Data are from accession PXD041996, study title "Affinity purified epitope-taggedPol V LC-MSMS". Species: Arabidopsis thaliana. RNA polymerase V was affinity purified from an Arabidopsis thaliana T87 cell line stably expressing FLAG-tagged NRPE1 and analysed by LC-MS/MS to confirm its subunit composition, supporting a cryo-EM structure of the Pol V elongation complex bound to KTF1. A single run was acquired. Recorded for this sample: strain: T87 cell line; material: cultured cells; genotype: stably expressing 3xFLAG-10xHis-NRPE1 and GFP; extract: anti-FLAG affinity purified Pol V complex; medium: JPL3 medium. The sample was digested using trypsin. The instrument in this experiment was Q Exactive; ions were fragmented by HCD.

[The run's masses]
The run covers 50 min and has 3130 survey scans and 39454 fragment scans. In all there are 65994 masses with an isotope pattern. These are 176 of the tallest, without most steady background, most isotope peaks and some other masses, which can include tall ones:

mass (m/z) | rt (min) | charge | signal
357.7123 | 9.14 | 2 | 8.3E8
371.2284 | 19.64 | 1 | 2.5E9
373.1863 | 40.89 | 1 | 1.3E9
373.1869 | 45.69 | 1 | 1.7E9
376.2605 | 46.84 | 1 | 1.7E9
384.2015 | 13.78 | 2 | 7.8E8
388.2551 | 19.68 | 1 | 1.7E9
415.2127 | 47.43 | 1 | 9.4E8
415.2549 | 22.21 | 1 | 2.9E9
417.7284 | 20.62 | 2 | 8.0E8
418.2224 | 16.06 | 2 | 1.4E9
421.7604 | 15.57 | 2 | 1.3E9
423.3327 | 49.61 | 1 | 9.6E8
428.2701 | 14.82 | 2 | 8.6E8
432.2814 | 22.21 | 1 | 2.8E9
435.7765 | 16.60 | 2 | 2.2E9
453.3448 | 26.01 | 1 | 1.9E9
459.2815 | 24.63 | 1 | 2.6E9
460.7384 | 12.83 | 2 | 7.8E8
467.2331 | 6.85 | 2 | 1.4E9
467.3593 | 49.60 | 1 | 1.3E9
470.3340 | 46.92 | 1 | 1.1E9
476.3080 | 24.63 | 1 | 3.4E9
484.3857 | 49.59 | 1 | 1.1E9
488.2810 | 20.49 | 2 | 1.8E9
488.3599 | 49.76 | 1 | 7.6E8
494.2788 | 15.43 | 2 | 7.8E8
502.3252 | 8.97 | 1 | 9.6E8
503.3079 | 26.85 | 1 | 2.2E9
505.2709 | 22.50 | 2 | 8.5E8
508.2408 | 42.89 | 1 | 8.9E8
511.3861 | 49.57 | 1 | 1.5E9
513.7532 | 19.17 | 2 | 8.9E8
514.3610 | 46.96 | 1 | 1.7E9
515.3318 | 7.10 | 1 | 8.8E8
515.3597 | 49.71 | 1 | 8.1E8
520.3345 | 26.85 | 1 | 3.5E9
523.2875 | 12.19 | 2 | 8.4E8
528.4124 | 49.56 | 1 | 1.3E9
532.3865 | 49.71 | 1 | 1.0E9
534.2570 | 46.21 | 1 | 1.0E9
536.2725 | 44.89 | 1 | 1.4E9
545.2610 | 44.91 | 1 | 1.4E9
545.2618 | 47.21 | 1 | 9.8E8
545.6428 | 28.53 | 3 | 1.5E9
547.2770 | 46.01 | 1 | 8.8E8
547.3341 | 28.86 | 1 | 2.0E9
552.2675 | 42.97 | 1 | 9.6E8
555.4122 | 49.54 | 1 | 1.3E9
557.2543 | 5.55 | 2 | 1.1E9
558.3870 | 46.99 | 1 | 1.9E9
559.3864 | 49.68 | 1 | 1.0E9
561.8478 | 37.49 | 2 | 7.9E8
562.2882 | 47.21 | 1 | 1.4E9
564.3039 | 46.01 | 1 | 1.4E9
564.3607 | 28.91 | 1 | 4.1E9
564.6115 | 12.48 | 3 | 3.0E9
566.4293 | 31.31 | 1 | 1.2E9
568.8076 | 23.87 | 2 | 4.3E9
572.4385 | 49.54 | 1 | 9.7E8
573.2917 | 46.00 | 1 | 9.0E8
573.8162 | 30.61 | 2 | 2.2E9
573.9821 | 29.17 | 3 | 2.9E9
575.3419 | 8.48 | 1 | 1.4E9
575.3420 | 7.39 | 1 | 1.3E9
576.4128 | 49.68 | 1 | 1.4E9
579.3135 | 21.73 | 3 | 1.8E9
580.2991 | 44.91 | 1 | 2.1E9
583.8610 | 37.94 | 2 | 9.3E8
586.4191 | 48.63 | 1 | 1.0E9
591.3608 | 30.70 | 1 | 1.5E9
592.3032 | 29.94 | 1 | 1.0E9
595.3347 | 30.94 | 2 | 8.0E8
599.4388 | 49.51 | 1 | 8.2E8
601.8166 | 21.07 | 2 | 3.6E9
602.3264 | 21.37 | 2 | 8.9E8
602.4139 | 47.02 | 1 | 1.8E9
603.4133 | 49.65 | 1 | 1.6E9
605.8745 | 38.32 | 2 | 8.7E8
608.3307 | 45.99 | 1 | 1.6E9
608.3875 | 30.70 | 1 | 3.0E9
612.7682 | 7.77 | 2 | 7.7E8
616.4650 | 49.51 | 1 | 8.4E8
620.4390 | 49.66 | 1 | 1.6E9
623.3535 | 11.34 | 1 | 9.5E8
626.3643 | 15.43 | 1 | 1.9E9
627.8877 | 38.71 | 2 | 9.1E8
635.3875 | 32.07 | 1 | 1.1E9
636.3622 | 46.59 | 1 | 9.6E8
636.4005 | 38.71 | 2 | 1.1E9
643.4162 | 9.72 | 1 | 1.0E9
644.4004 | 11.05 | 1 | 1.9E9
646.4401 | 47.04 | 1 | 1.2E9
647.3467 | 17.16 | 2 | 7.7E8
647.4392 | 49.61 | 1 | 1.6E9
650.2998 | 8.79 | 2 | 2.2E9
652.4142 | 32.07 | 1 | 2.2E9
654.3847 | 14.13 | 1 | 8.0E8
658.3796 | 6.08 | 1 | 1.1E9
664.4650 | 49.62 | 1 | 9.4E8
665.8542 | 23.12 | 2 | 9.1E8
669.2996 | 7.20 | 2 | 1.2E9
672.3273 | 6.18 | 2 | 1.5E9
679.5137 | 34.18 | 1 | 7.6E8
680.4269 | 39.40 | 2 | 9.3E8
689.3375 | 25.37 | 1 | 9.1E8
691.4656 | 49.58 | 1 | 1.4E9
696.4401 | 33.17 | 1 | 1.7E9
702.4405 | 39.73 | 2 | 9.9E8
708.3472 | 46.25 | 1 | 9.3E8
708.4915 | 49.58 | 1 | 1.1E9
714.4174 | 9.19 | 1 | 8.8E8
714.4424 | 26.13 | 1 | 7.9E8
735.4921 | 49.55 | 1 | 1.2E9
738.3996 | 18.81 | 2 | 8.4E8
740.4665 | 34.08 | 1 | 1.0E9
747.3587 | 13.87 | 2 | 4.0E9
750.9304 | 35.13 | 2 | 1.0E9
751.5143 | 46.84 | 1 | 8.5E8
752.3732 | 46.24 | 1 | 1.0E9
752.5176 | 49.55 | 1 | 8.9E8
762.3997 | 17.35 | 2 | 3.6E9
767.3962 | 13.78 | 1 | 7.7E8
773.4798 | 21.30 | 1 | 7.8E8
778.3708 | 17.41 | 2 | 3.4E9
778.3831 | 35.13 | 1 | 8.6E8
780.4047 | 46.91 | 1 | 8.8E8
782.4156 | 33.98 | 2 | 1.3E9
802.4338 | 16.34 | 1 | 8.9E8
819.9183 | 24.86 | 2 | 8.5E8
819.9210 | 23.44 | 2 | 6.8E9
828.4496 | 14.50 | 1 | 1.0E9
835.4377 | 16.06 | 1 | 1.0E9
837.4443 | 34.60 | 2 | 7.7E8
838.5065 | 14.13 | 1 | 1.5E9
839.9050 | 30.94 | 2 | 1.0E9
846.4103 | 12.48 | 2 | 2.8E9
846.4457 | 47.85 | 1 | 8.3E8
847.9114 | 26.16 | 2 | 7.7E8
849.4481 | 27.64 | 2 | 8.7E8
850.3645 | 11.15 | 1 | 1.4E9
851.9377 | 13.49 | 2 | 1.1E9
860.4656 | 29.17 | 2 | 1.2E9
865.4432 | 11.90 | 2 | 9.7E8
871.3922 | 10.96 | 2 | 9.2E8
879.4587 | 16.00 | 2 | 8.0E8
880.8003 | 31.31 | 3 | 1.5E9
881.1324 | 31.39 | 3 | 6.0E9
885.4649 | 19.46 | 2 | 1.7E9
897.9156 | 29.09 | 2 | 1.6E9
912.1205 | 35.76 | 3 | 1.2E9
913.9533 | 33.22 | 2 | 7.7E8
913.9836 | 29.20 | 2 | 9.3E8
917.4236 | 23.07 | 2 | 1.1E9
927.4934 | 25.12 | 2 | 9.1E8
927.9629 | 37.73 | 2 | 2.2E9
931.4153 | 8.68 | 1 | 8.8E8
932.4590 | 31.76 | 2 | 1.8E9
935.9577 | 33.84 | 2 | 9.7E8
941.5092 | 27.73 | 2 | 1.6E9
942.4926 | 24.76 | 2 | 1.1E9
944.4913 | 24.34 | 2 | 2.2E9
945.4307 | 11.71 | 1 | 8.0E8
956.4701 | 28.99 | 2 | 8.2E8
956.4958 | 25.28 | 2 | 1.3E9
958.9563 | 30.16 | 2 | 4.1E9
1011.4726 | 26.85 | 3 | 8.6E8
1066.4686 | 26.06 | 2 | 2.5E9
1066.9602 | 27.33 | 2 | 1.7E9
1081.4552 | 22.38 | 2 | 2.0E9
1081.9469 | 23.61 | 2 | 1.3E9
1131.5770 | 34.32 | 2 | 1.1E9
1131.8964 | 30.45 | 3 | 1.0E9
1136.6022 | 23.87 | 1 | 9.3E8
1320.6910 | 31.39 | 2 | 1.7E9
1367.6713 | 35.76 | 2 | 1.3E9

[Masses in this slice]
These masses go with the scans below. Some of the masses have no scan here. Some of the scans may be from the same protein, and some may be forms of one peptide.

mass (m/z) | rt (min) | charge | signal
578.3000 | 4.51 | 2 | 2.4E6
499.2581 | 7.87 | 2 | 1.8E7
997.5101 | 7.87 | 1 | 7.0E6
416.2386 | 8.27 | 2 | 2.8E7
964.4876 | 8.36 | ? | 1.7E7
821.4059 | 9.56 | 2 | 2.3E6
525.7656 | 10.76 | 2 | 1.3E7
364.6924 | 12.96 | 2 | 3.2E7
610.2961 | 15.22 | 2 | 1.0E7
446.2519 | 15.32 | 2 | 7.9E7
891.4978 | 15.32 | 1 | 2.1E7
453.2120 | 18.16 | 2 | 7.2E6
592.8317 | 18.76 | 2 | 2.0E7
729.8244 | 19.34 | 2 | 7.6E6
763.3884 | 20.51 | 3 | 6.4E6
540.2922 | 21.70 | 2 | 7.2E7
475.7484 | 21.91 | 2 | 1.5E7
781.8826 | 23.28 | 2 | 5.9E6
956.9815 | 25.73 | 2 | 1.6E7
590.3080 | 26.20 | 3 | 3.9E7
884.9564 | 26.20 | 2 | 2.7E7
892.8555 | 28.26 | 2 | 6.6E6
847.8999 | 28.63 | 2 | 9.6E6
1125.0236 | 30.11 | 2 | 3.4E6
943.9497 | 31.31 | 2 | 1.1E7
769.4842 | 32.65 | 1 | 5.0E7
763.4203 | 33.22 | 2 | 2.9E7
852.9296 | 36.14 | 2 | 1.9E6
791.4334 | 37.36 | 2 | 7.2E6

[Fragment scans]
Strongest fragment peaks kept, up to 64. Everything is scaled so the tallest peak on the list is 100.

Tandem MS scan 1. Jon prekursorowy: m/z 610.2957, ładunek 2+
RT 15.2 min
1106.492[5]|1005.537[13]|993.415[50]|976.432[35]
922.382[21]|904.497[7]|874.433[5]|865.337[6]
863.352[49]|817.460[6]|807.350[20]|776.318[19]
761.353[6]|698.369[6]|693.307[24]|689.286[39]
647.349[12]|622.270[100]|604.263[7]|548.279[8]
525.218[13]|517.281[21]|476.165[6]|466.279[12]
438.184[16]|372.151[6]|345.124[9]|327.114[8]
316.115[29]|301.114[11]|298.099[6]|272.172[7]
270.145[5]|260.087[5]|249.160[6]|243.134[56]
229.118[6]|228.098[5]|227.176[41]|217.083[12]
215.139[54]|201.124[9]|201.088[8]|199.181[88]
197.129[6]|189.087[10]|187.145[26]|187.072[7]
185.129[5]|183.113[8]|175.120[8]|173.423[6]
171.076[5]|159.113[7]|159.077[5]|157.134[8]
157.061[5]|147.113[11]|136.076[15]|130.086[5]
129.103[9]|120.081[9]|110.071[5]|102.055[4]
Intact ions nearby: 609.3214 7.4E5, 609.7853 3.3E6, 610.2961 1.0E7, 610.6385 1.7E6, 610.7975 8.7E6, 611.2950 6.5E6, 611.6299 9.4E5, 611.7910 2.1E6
Fragment ions:
ion	m/z
y5	622.270
a2	199.181
y9	993.415
b2	227.176
y6	693.307
y8	922.382
y7	807.350
y3	438.184
y4	525.218
y1	147.113
int(ADN)	301.114
int(PSC(cam))	345.124
y1-18	129.103
int(PSC(cam)-18)	327.114
y5-18	604.263
int(ADNA)	372.151
int(PSC(cam)M)	476.165
y10	1106.492
y1-17	130.086
Peptide candidates: {"LLADNAPSC(cam)MK": "confident"}
Protein: Flap endonuclease 1 (FEN1, O65251)

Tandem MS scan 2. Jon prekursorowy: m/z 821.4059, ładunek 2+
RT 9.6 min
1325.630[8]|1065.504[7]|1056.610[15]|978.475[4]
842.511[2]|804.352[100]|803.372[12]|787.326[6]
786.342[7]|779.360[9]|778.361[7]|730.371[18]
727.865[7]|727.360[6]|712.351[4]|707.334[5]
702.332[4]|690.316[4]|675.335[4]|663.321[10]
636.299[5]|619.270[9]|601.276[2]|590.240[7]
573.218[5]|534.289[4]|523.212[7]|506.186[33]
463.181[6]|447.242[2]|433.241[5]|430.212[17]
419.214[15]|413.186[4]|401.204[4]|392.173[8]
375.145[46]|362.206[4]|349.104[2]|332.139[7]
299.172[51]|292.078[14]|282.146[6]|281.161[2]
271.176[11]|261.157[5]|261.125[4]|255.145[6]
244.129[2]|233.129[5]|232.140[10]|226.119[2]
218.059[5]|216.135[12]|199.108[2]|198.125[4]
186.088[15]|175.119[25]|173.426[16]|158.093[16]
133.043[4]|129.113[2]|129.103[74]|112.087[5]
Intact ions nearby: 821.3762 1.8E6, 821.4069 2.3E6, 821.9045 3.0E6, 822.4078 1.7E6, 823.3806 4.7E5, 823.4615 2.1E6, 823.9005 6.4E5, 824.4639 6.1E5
Fragment ions:
ion	m/z
y1-18	129.103
b3-18	299.172
y8-18(2+)	430.212
y6	663.321
y12	1325.630
y13(2+) M+1	727.865
y10	1065.504
y7	778.361
y13(2+)	727.360
y4	433.241
y2	261.157
y5	534.289
y3	362.206
y9	978.475
y2-17	244.129
Peptide candidates: {"TSKPYSTVDETATNK": "confident"}
Protein: Protein FATTY ACID EXPORT 1, chloroplastic (FAX1, Q93V66)

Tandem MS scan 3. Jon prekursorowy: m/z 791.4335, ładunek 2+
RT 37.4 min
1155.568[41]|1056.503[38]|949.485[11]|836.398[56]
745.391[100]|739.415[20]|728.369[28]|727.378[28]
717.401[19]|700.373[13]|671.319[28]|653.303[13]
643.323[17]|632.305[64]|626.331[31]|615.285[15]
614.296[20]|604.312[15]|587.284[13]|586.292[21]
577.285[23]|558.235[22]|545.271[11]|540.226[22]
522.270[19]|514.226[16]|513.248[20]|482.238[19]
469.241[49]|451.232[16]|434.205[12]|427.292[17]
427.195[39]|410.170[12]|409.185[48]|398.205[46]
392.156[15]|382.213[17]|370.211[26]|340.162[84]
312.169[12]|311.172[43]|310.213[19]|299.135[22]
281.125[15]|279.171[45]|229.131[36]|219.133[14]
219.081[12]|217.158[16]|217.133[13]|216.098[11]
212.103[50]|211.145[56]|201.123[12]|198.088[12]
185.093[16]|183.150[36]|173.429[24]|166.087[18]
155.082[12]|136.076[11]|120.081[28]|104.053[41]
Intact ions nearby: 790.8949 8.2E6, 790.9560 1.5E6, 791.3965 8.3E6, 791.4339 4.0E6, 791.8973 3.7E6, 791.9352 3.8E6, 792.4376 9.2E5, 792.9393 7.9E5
Fragment ions:
ion	m/z
b10	1155.568
b9	1056.503
b5	626.331
F immonium	120.081
b4	513.248
b6	739.415
y4	427.292
y2	217.158
Peptide candidates: {"FIDHILSDDVPLVV": "fairly confident"}
Protein: COP9 signalosome complex subunit 4 (CSN4, Q8L5U0)

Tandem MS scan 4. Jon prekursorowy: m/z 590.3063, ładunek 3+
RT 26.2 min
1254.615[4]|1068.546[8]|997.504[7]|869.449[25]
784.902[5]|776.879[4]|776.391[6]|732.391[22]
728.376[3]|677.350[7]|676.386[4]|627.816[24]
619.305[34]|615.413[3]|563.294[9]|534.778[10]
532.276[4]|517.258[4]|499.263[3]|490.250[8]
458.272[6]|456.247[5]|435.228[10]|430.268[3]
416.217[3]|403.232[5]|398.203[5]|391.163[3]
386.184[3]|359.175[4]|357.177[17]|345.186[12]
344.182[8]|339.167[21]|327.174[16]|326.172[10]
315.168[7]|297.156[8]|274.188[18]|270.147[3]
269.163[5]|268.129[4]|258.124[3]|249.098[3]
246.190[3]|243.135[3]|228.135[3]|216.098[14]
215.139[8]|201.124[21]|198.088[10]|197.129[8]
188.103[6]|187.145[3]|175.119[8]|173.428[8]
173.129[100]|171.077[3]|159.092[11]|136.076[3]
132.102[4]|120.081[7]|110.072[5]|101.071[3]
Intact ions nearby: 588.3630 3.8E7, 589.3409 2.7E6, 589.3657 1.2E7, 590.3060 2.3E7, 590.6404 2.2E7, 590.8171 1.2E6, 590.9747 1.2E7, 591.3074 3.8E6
Fragment ions:
ion	m/z
a2	173.129
y5	619.305
y7	869.449
y10(2+)	627.816
y6	732.391
b2	201.124
y2	274.188
int(NT)	216.098
W immonium	159.092
y7(2+)	435.228
int(NT-18)	198.088
y9(2+)	534.778
y1	175.119
b3-18	297.156
y9	1068.546
y8-18(2+)	490.250
b3	315.168
y11(2+)	677.350
y8	997.504
y13-17(2+)	776.391
int(NT-28)	188.103
y3	403.232
H immonium	110.072
b4-18	398.203
y13(2+)	784.902
y10	1254.615
y4	532.276
b4	416.217
y4-17(2+)	258.124
int(WAQ)	386.184
Q immonium	101.071
y8(2+)	499.263
int(LN)	228.135
Peptide candidates: {"SLNTVWAQHLSEEVR": "confident"}
Protein: Large ribosomal subunit protein uL3z (ARP1, P17094)

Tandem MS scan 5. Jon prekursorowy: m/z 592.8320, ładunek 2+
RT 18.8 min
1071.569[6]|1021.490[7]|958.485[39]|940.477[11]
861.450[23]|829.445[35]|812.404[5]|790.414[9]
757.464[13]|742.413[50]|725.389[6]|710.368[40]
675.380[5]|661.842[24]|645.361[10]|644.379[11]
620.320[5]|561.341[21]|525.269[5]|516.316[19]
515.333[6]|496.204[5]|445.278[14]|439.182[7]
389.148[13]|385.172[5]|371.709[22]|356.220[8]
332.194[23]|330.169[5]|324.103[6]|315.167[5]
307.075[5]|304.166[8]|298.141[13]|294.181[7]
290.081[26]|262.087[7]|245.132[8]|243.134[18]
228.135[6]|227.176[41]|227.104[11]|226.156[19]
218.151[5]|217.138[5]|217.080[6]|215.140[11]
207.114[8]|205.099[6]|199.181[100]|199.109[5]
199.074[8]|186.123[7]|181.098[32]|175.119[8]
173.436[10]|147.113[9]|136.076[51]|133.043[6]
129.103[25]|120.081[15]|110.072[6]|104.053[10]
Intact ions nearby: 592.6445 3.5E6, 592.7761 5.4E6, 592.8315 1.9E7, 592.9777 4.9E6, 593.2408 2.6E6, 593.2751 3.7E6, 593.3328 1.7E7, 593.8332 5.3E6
Fragment ions:
ion	m/z
a2	199.181
y7	742.413
b2	227.176
y9	958.485
y8	829.445
y1-18	129.103
y3	332.194
y7(2+)	371.709
y5	516.316
int(LE)	243.134
y4	445.278
int(PEA)	298.141
y9-18	940.477
int(LE-28)	215.140
int(PE)	227.104
y6	645.361
y1	147.113
int(ES-18)	199.074
b3	356.220
int(LN)	228.135
int(ES)	217.080
y7-17	725.389
y10	1071.569
int(LES)	330.169
int(SPEA)	385.172
int(PEALN)	525.269
int(PE-28)	199.109
y3-17	315.167
y2	218.151
Peptide candidates: {"LLESPEALNAK": "confident"}
Protein: Polyadenylate-binding protein 4 (PAB4, O22173)

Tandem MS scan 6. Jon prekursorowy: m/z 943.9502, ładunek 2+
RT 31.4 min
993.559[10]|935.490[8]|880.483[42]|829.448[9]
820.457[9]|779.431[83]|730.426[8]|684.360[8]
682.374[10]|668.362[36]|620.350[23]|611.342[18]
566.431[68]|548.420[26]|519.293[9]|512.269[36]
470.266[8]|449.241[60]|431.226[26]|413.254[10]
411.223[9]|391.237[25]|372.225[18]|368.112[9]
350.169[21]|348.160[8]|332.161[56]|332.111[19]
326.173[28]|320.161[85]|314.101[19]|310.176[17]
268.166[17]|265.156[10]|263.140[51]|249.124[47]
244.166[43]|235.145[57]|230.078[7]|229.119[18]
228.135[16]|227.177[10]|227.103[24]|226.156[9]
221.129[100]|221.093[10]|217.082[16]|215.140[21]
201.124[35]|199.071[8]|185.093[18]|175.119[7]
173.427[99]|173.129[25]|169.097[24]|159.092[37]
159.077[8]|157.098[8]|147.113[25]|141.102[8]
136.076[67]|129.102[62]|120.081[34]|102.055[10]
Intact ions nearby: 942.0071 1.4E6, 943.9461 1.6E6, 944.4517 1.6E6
Fragment ions:
ion	m/z
b3	320.161
Y immonium	136.076
y1-18	129.102
int(SLTF)	449.241
a2	235.145
b2	263.140
y2	244.166
F immonium	120.081
y1	147.113
int(SED)	332.111
int(SED-18)	314.101
y4	372.225
int(GVA)	228.135
E immonium	102.055
y5	519.293
y8	820.457
y2-18	226.156
y9	935.490
Peptide candidates: {"VYGVASEDMDSLTFGAPK": "confident"}
Protein: Flap endonuclease 1 (FEN1, O65251)

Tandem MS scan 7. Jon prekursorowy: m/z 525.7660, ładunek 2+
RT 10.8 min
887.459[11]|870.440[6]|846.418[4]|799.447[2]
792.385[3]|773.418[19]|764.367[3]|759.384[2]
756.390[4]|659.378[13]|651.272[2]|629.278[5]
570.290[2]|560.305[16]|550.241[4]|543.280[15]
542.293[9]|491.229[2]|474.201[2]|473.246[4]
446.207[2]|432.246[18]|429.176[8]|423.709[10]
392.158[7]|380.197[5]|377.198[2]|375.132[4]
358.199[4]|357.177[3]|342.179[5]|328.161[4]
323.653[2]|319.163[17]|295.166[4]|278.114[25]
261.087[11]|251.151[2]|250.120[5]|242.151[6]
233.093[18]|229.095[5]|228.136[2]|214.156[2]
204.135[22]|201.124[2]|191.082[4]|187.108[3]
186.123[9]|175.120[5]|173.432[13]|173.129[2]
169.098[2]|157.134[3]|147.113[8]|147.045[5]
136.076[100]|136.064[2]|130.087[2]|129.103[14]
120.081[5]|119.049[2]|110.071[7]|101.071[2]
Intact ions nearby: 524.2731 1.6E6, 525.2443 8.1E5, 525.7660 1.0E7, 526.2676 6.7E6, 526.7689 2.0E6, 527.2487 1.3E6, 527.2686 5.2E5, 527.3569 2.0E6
Fragment ions:
ion	m/z
Y immonium	136.076
b2	278.114
y2	204.135
y7	773.418
y4	432.246
y3	319.163
y5	560.305
y5-17	543.280
y1-18	129.103
y6	659.378
b2-17	261.087
y8	887.459
y5-18	542.293
y2-18	186.123
y1	147.113
b3	392.158
int(QL)	242.151
y8-17	870.440
int(NVQ)	342.179
a2	250.120
int(NN)	229.095
int(NNV)	328.161
b3-17	375.132
y7-17	756.390
y2-17	187.108
int(QLD)	357.177
int(VQ)	228.136
b4	491.229
Q immonium	101.071
b4-17	474.201
int(QL-28)	214.156
y1-17	130.087
Peptide candidates: {"YNNVQLDGK": "confident"}
Protein: THO complex subunit 4B (ALY2, Q8L719)

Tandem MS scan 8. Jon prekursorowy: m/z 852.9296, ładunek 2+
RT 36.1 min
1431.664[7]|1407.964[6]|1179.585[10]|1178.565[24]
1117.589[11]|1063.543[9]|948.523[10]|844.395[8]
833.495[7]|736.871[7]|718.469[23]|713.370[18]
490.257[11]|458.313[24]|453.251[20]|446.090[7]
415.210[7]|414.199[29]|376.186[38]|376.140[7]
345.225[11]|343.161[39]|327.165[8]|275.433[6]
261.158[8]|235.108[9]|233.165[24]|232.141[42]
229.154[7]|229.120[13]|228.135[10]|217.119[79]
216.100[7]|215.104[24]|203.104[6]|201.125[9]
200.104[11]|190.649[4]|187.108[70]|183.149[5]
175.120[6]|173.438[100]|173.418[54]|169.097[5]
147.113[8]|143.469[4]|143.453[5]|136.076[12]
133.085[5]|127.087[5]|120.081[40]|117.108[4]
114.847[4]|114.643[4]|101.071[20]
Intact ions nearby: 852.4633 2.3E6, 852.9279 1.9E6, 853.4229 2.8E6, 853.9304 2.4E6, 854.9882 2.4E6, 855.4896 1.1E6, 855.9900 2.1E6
Fragment ions:
ion	m/z
a2	187.108
y2	232.141
F immonium	120.081
b3	343.161
int(DFI)	376.186
b4	414.199
y10	1178.565
b2	215.104
y4	458.313
y6	718.469
Q immonium	101.071
y3	345.225
y8	948.523
y9	1063.543
y7	833.495
y13-18(2+)	736.871
y1	175.120
Peptide candidates: {"DVQALDDDDFILIGR": "confident"}
Protein: 4-hydroxy-tetrahydrodipicolinate synthase 2, chloroplastic (DHDPS2, Q9FVC8)

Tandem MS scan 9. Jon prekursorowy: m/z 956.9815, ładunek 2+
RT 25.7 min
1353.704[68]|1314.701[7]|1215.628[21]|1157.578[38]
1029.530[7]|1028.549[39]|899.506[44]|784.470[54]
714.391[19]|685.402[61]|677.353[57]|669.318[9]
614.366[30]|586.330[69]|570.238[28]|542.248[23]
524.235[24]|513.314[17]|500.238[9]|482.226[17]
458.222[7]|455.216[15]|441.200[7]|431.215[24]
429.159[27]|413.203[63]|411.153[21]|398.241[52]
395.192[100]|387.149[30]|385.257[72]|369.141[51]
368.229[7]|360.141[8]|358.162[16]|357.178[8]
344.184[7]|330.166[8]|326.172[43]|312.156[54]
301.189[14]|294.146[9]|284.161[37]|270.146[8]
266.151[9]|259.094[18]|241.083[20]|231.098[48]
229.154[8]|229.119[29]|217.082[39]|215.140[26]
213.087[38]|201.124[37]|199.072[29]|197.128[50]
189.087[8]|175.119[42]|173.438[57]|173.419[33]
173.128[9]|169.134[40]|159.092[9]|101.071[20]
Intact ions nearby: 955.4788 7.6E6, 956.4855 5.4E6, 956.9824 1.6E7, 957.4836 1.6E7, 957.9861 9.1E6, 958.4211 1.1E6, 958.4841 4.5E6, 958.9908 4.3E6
Fragment ions:
ion	m/z
y3	385.257
y12	1353.704
b4-18	413.203
y6	685.402
y12(2+)	677.353
b3-18	312.156
y7	784.470
int(PV)	197.128
int(TE)	231.098
y8	899.506
int(EPV)	326.172
y1	175.119
int(PV-28)	169.134
y9	1028.549
b2	217.082
int(TE-18)	213.087
y10	1157.578
int(SI)	201.124
y5	614.366
b2-18	199.072
int(VE)	229.119
int(PVEED)	570.238
int(IT)	215.140
b4	431.215
b5-18	542.248
Q immonium	101.071
int(EE-18)	241.083
int(EE)	259.094
y4	513.314
int(VEE)	358.162
int(EPVE)	455.216
int(SI-28)	173.128
b3	330.166
a2	189.087
y3-17	368.229
int(ITE)	344.184
Peptide candidates: {"ESITEPVEEDVATQPIR": "confident"}
Protein: Protein FATTY ACID EXPORT 1, chloroplastic (FAX1, Q93V66)

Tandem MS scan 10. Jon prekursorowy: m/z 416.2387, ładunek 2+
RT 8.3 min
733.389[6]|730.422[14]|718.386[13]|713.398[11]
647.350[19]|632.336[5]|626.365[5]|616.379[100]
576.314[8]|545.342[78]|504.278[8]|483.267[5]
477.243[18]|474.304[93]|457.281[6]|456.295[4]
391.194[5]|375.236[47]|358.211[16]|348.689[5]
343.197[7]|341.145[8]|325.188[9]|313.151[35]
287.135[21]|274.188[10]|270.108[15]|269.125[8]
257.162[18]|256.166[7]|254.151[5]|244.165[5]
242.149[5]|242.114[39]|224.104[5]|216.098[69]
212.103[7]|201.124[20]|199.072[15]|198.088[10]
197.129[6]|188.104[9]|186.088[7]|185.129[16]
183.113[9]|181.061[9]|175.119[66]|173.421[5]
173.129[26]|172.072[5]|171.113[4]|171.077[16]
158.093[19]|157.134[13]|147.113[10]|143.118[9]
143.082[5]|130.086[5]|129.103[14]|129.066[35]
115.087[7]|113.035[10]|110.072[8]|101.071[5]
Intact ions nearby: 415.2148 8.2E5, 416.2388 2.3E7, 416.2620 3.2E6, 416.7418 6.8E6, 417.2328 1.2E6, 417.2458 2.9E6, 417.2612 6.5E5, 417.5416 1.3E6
Fragment ions:
ion	m/z
y6	616.379
y4	474.304
y5	545.342
b2	216.098
y1	175.119
y3	375.236
int(VT-28)	173.129
b3	287.135
int(VT)	201.124
y1-17	158.093
y2-17	257.162
y3-17	358.211
b3-17	270.108
b2-17	199.072
y7	730.422
y7-17	713.398
y2	274.188
b2-18	198.088
int(AV-28)	143.118
int(VT-18)	183.113
a2	188.104
b4-17	341.145
b3-18	269.125
int(AA-28)	115.087
int(AAVT)	343.197
int(NA)	186.088
y4-17	457.281
int(AAV)	242.149
int(AA)	143.082
int(AV)	171.113
y4-18	456.295
Peptide candidates: {"TNAAVTVR": "confident"}
Protein: Hevein-like preproprotein (HEL, P43082)

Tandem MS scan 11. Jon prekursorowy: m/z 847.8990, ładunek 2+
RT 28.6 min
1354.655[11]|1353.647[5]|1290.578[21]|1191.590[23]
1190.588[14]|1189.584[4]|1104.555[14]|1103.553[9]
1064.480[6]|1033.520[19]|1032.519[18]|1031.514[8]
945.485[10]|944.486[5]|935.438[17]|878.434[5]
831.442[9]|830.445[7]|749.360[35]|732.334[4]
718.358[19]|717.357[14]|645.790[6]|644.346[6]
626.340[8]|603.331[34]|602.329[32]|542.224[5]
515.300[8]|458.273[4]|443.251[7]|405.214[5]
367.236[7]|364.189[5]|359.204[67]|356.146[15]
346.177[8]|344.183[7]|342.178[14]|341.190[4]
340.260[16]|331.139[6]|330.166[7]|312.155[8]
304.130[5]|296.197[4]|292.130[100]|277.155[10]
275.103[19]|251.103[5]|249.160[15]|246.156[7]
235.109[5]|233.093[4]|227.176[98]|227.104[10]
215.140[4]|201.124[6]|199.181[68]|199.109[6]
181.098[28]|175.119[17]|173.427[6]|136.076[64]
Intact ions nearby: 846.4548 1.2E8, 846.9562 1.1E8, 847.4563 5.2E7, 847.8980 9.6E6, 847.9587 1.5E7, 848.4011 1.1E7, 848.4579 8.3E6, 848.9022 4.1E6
Fragment ions:
ion	m/z
b2	292.130
Y immonium	136.076
y6	749.360
y10	1290.578
b2-17	275.103
y7	935.438
y1	175.119
int(PEE)	356.146
y2	246.156
y8	1064.480
y10(2+)	645.790
int(PEEW)	542.224
b3	405.214
y6-17	732.334
Peptide candidates: {"YQIPEEWPYNEAR": "confident"}
Protein: Flap endonuclease 1 (FEN1, O65251)

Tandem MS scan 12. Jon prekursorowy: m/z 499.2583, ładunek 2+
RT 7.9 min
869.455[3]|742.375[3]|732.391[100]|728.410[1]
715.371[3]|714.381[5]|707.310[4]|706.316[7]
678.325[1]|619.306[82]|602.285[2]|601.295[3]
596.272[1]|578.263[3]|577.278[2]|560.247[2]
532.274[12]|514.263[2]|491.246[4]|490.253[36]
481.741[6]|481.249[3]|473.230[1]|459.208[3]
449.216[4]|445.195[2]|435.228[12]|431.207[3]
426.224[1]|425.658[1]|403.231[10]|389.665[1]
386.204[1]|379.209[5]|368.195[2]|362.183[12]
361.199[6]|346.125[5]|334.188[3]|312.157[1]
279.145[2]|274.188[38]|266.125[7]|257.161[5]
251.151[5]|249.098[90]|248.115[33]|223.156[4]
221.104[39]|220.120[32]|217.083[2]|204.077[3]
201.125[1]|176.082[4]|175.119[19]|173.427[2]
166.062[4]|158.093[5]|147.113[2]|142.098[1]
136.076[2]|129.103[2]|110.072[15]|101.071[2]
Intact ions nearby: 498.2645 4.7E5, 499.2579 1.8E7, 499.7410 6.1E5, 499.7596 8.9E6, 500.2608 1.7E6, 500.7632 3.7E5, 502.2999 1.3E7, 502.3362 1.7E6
Compared with scan 4, the neutral mass is about 771.40 Da lighter. Shared peaks include that scan's y1, y2, y3, y4, y5, y6, y7 and y7(2+).
Fragment ions:
ion	m/z
y6	732.391
b2-17	249.098
y5	619.306
y2	274.188
parent-18(2+)	490.253
b2-18	248.115
y1	175.119
H immonium	110.072
y7(2+)	435.228
b3-17	362.183
y4	532.274
y3	403.231
b2	266.125
b6-18	706.316
b3-18	361.199
y6-18	714.381
int(HL)	251.151
y2-17	257.161
y1-17	158.093
b3	379.209
int(SEE)	346.125
int(HL-28)	223.156
b4-17	449.216
y5-18	601.295
int(LSEE)	459.208
y7	869.455
b5-17	578.263
b5-18	577.278
y5-17	602.285
y4-18	514.263
int(SE)	217.083
int(SEEV)	445.195
a1	101.071
y7-18(2+)	426.224
y3-17	386.204
int(LS)	201.125
Peptide candidates: {"QHLSEEVR": "confident"}
Protein: Large ribosomal subunit protein uL3z (ARP1, P17094)

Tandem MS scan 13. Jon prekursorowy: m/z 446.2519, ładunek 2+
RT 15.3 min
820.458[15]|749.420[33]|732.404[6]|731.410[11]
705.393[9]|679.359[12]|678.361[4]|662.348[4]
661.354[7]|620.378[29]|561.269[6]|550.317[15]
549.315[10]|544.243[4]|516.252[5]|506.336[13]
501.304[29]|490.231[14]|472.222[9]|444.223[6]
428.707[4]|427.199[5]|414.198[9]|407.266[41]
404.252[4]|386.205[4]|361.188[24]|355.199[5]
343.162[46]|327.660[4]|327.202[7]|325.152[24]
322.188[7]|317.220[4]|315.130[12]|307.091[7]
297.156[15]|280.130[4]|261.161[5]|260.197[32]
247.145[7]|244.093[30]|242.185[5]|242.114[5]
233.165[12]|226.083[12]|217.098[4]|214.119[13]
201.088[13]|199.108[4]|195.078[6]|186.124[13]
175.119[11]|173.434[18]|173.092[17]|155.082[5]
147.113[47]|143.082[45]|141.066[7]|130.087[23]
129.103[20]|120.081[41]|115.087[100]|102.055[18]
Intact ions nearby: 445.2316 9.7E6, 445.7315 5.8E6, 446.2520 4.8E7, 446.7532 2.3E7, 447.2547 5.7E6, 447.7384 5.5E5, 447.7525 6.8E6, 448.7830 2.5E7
Fragment ions:
ion	m/z
a2	115.087
y1	147.113
int(ENV)	343.162
b2	143.082
F immonium	120.081
y3	407.266
y6	749.420
y2	260.197
int(EN)	244.093
y5	620.378
int(ENV-18)	325.152
int(NVF)	361.188
y1-17	130.087
y1-18	129.103
E immonium	102.055
int(AE-28)	173.092
y7	820.458
int(ENVF)	490.231
y4	506.336
int(NV-28)	186.124
int(NV)	214.119
int(AE)	201.088
int(FI-28)	233.165
int(AEN)	315.130
int(EN-18)	226.083
y6-18	731.410
int(AENV)	414.198
int(VF)	247.145
y2-18	242.185
int(FI)	261.161
Peptide candidates: {"AAENVFIK": "confident"}
Protein: Uncharacterized protein At2g27730, mitochondrial (At2g27730, Q9ZUX4)

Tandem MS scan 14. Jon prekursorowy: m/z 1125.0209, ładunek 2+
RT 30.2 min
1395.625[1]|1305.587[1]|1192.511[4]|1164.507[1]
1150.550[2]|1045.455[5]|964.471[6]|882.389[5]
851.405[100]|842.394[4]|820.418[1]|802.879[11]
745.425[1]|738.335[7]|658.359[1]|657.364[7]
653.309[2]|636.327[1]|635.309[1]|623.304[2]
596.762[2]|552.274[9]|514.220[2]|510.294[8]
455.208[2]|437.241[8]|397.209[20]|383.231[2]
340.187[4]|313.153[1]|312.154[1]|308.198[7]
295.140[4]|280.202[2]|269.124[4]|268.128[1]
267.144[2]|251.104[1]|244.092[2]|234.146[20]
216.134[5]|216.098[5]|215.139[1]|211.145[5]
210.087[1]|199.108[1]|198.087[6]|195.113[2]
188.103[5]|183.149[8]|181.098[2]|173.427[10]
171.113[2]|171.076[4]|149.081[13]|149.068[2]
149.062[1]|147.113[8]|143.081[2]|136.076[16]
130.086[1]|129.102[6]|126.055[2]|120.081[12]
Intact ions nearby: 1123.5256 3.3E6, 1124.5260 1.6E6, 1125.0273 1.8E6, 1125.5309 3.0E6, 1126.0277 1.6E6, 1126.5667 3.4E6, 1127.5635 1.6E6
Fragment ions: none
Peptide candidates: unassigned

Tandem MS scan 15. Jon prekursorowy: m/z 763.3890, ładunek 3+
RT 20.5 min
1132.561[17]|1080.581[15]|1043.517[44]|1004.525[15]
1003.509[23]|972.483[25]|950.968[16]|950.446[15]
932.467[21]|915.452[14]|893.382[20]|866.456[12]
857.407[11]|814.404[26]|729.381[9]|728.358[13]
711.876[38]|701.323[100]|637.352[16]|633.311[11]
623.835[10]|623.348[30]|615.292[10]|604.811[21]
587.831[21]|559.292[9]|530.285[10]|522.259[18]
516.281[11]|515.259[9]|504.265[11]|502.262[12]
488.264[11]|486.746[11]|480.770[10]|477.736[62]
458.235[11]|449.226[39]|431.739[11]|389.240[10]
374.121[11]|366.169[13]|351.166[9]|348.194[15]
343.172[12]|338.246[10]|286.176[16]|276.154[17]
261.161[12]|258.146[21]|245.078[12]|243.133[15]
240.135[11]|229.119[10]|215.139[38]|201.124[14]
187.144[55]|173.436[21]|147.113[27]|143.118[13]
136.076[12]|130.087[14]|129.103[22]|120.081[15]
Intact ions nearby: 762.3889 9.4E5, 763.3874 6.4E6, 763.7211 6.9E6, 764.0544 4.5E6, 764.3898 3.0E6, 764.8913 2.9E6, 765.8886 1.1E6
Fragment ions:
ion	m/z
b7	701.323
b10-18(2+)	477.736
int(LT-28)	187.144
b11	1043.517
b9-18(2+)	449.226
int(LT)	215.139
y1	147.113
b8	814.404
b10	972.483
y9	1003.509
y1-18	129.103
y8	932.467
y2-18	258.146
b11(2+)	522.259
y2	276.154
y10	1132.561
int(IE)	243.133
b19(2+)	950.446
y1-17	130.087
b9	915.452
int(DL-28)	201.124
b3	343.172
int(ED)	245.078
y9(2+)	502.262
y5	633.311
b9(2+)	458.235
y4	504.265
b10(2+)	486.746
y3	389.240
y5-18	615.292
int(DL)	229.119
b5	515.259
b7(2+)	351.166
Peptide candidates: {"RADATADLTGAIEAGNKEDIEK": "confident"}
Protein: Flap endonuclease 1 (FEN1, O65251)

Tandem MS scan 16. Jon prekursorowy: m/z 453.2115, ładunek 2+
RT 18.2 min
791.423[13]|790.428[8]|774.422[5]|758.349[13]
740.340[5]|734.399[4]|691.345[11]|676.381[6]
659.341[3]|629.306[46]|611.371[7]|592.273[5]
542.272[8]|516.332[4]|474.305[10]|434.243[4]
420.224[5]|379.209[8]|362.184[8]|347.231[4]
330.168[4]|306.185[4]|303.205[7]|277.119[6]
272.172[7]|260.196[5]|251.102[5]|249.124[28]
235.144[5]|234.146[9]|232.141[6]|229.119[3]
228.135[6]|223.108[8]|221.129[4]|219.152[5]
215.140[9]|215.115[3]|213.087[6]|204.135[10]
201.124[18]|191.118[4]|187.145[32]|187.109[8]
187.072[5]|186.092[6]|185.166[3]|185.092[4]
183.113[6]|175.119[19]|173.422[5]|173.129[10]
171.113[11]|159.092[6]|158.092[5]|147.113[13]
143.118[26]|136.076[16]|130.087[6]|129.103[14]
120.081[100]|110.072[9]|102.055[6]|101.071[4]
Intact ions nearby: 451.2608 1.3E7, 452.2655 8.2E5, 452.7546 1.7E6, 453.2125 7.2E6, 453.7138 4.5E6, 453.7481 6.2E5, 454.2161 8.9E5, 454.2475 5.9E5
Fragment ions:
ion	m/z
F immonium	120.081
y5	629.306
a2	249.124
y1	175.119
Y immonium	136.076
y6	758.349
y4	542.272
y3-17	362.184
int(SY-28)	223.108
y3	379.209
b2	277.119
y2	232.141
E immonium	102.055
y6-18	740.340
y1-17	158.092
int(SY)	251.102
y2-17	215.115
Peptide candidates: {"FESYFGR": "confident"}
Protein: Flap endonuclease 1 (FEN1, O65251)

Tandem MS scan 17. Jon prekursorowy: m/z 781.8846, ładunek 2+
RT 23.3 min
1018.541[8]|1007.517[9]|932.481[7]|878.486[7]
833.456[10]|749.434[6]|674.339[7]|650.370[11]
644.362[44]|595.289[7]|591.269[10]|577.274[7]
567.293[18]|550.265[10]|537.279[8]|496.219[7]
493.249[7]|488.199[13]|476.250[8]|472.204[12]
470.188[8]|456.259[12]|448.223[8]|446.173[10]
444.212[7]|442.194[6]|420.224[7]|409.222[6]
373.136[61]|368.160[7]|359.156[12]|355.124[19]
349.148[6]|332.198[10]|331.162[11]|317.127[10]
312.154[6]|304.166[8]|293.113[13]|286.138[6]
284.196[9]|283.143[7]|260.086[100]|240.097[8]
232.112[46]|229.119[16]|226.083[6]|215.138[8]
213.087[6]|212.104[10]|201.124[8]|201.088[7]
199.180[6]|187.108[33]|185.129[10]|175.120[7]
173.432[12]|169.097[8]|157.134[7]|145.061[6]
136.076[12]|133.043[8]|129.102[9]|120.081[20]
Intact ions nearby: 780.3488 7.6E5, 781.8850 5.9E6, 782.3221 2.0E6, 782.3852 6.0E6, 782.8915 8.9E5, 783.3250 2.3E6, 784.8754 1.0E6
Fragment ions:
ion	m/z
a2	232.112
y6	644.362
b3	317.127
b4	446.173
y1-18	129.102
a1	133.043
y2-17	201.124
y9	1018.541
Peptide candidates: {"C(cam)VGEVC(cam)TIPLDTAK": "tentative"}
Protein: Mitochondrial uncoupling protein 1 (PUMP1, O81845), if the peptide is right

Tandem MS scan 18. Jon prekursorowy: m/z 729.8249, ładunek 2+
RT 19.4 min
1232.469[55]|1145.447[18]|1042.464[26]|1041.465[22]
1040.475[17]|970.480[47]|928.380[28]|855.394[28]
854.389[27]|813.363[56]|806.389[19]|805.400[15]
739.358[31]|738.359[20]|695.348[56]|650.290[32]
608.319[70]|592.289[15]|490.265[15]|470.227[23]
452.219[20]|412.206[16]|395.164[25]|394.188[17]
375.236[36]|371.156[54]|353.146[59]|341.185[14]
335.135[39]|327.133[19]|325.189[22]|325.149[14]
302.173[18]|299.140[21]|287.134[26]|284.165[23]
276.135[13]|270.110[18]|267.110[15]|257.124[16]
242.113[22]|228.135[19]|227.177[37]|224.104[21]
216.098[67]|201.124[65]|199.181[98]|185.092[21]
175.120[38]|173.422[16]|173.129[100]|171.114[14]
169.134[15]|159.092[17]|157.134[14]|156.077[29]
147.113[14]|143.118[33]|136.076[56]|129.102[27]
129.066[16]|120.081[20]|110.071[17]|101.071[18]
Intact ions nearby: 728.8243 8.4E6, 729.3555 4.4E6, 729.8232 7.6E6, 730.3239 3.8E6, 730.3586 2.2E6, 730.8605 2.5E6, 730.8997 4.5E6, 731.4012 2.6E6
Fragment ions:
ion	m/z
a2	199.181
Y immonium	136.076
y6	813.363
y10	1232.469
y1	175.120
b2	227.177
y3	375.236
y5	650.290
y7	928.380
y9	1145.447
y4	490.265
Peptide candidates: {"ILSGC(cam)DYC(cam)DSIR": "confident"}
Protein: Flap endonuclease 1 (FEN1, O65251)

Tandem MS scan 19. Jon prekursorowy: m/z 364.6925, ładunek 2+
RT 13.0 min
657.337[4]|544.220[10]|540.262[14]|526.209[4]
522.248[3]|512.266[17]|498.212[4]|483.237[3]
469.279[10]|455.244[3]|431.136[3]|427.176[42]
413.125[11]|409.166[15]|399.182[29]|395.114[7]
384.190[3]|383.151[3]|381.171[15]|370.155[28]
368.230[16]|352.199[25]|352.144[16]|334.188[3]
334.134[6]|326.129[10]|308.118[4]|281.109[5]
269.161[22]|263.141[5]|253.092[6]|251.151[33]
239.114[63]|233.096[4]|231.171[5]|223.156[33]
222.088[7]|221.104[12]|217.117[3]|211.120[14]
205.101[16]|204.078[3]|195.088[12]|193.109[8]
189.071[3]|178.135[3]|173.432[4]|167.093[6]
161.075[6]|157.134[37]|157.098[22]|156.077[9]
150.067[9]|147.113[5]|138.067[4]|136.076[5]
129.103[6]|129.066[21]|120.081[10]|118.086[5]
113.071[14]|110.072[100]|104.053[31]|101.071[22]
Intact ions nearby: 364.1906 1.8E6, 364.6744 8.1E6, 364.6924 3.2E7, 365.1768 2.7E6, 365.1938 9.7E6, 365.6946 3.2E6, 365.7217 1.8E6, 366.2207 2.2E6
Fragment ions:
ion	m/z
H immonium	110.072
int(GMTH)	427.176
M immonium	104.053
int(MTH)	370.155
int(THI)	352.199
a2	101.071
b2	129.066
y3	368.230
int(MTH-18)	352.144
y4	469.279
y2	231.171
y1	118.086
y6	657.337
b5	498.212
int(MTHI)	483.237
int(THI-18)	334.188
Peptide candidates: {"AGMTHIV": "fairly confident"}
Protein: Large ribosomal subunit protein uL3z (ARP1, P17094) (or a close relative)

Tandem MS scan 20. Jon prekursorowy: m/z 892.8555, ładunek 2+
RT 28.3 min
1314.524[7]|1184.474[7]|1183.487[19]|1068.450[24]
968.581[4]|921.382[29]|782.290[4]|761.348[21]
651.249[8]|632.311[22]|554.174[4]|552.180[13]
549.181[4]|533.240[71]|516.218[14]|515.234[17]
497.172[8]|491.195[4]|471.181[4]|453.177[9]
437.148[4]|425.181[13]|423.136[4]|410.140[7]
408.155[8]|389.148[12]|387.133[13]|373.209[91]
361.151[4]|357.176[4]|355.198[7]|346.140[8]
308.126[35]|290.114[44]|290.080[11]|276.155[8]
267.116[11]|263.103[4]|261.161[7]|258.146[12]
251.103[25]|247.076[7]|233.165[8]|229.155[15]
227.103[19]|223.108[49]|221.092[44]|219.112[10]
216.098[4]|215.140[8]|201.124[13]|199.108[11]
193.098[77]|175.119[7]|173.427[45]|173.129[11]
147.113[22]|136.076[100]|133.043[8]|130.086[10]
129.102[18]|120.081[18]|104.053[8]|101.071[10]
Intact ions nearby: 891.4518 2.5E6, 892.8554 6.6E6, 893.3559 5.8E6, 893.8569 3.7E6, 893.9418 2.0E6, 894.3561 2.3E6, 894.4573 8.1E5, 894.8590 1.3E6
Fragment ions:
ion	m/z
Y immonium	136.076
y3	373.209
a2	193.098
y4	533.240
int(YS-28)	223.108
b3-18	290.114
b2	221.092
b3	308.126
y7	921.382
int(YS)	251.103
y8	1068.450
y1	147.113
y5	632.311
y6	761.348
y9	1183.487
int(PE)	227.103
F immonium	120.081
y1-18	129.102
y4-18	515.234
y4-17	516.218
int(C(cam)PE)	387.133
int(DFC(cam)E)	552.180
int(C(cam)EV)	389.148
y2-18	258.146
int(PE-28)	199.108
int(C(cam)E)	290.080
y1-17	130.086
b4-18	453.177
int(SYMD)	497.172
y2	276.155
M immonium	104.053
C(cam) immonium	133.043
y10	1314.524
int(YMD)	410.140
y3-18	355.198
int(MD)	247.076
int(DFC(cam))	423.136
int(DF)	263.103
int(C(cam)EVC(cam))	549.181
int(MDFC(cam))	554.174
int(FC(cam)E)	437.148
Peptide candidates: {"GYSYMDFC(cam)EVC(cam)PEK": "confident"}
Protein: Acireductone dioxygenase 3 (ARD3, Q8W108) (or a close relative)

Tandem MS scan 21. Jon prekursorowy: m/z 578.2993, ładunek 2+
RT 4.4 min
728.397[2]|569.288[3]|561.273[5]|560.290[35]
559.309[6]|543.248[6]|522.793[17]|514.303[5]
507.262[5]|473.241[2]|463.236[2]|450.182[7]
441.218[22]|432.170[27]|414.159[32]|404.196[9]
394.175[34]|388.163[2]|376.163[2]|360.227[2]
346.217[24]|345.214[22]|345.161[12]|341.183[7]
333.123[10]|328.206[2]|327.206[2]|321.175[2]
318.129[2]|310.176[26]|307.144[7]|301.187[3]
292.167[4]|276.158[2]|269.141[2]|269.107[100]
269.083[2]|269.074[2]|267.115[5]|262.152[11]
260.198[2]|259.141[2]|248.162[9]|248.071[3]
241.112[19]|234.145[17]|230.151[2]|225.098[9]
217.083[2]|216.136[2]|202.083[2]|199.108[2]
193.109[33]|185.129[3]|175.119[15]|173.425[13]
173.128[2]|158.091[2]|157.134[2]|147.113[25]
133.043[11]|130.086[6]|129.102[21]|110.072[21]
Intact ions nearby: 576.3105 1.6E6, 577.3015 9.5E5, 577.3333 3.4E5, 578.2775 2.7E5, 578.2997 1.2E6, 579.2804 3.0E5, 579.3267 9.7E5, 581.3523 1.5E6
Fragment ions: none
Peptide candidates: none found

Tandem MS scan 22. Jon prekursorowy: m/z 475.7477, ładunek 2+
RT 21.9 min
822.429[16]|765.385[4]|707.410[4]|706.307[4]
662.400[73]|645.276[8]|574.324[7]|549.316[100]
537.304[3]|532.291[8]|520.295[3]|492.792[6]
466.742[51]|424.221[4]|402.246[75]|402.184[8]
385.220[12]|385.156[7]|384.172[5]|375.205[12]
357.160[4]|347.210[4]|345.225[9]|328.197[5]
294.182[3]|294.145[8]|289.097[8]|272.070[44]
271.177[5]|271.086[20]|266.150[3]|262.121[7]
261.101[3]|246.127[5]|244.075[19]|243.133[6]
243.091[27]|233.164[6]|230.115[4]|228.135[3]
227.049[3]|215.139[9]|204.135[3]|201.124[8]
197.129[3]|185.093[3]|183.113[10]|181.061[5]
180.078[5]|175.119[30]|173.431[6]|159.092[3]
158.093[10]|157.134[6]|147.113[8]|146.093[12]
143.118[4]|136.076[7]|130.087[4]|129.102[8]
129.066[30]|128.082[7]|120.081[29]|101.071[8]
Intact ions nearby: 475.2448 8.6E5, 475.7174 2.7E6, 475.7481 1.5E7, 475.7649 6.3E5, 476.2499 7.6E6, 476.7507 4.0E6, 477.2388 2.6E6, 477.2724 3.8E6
Fragment ions:
ion	m/z
y5	549.316
y4	402.246
y6	662.400
parent-18(2+)	466.742
b2-17	272.070
y1	175.119
F immonium	120.081
b2-18	271.086
y7	822.429
int(LFGG)	375.205
y4-17	385.220
y1-17	158.093
y3	345.225
b2	289.097
b6-18	645.276
y5-17	532.291
b3	402.184
a1	101.071
b3-17	385.156
int(FGG)	262.121
b3-18	384.172
y2-17	271.177
y3-17	328.197
int(GGL)	228.135
a2	261.101
Peptide candidates: {"QC(cam)LFGGLR": "confident"}
Protein: Mitochondrial uncoupling protein 1 (PUMP1, O81845)

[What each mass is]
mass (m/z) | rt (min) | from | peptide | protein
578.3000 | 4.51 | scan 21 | unknown | -
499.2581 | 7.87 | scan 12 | QHLSEEVR | ARP1
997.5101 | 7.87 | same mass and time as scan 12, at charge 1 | QHLSEEVR | ARP1
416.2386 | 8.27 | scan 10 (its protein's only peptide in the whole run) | TNAAVTVR | HEL (rests on one peptide)
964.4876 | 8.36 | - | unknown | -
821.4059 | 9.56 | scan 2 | TSKPYSTVDETATNK | FAX1
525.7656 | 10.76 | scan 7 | YNNVQLDGK | ALY2
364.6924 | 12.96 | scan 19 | AGMTHIV | ARP1 (or a close relative)
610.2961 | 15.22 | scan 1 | LLADNAPSC(cam)MK | FEN1
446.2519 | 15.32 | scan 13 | AAENVFIK | At2g27730
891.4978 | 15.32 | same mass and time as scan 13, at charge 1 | AAENVFIK | At2g27730
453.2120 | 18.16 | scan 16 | FESYFGR | FEN1
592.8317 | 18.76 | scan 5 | LLESPEALNAK | PAB4
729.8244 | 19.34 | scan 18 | ILSGC(cam)DYC(cam)DSIR | FEN1
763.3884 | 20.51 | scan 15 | RADATADLTGAIEAGNKEDIEK | FEN1
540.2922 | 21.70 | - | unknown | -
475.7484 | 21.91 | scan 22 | QC(cam)LFGGLR | PUMP1
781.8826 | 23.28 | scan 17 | C(cam)VGEVC(cam)TIPLDTAK (only a guess) | PUMP1, if the peptide is right
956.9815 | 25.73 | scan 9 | ESITEPVEEDVATQPIR | FAX1
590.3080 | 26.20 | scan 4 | SLNTVWAQHLSEEVR | ARP1
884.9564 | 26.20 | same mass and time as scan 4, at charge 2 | SLNTVWAQHLSEEVR | ARP1
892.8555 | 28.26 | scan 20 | GYSYMDFC(cam)EVC(cam)PEK | ARD3 (or a close relative)
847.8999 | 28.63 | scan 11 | YQIPEEWPYNEAR | FEN1
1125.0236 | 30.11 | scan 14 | unknown | -
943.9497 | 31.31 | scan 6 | VYGVASEDMDSLTFGAPK | FEN1
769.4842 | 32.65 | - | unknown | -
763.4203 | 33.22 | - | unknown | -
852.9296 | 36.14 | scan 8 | DVQALDDDDFILIGR | DHDPS2
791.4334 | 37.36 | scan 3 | FIDHILSDDVPLVV | CSN4

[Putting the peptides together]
- Scans 1, 6, 11, 15, 16 and 18: 6 peptides of Flap endonuclease 1 (FEN1, O65251). These scans cover residues 9-19, 23-29, 105-126, 173-190, 229-240 and 269-281 of its 383 residues.
- Scans 2 and 9: 2 peptides of Protein FATTY ACID EXPORT 1, chloroplastic (FAX1, Q93V66). These scans cover residues 65-96 of its 226 residues.
- Scans 4, 12 and 19: 3 peptides of Large ribosomal subunit protein uL3z (ARP1, P17094). These scans cover residues 51-57 and 101-115 of its 389 residues. 1 of the peptides could also come from a close relative.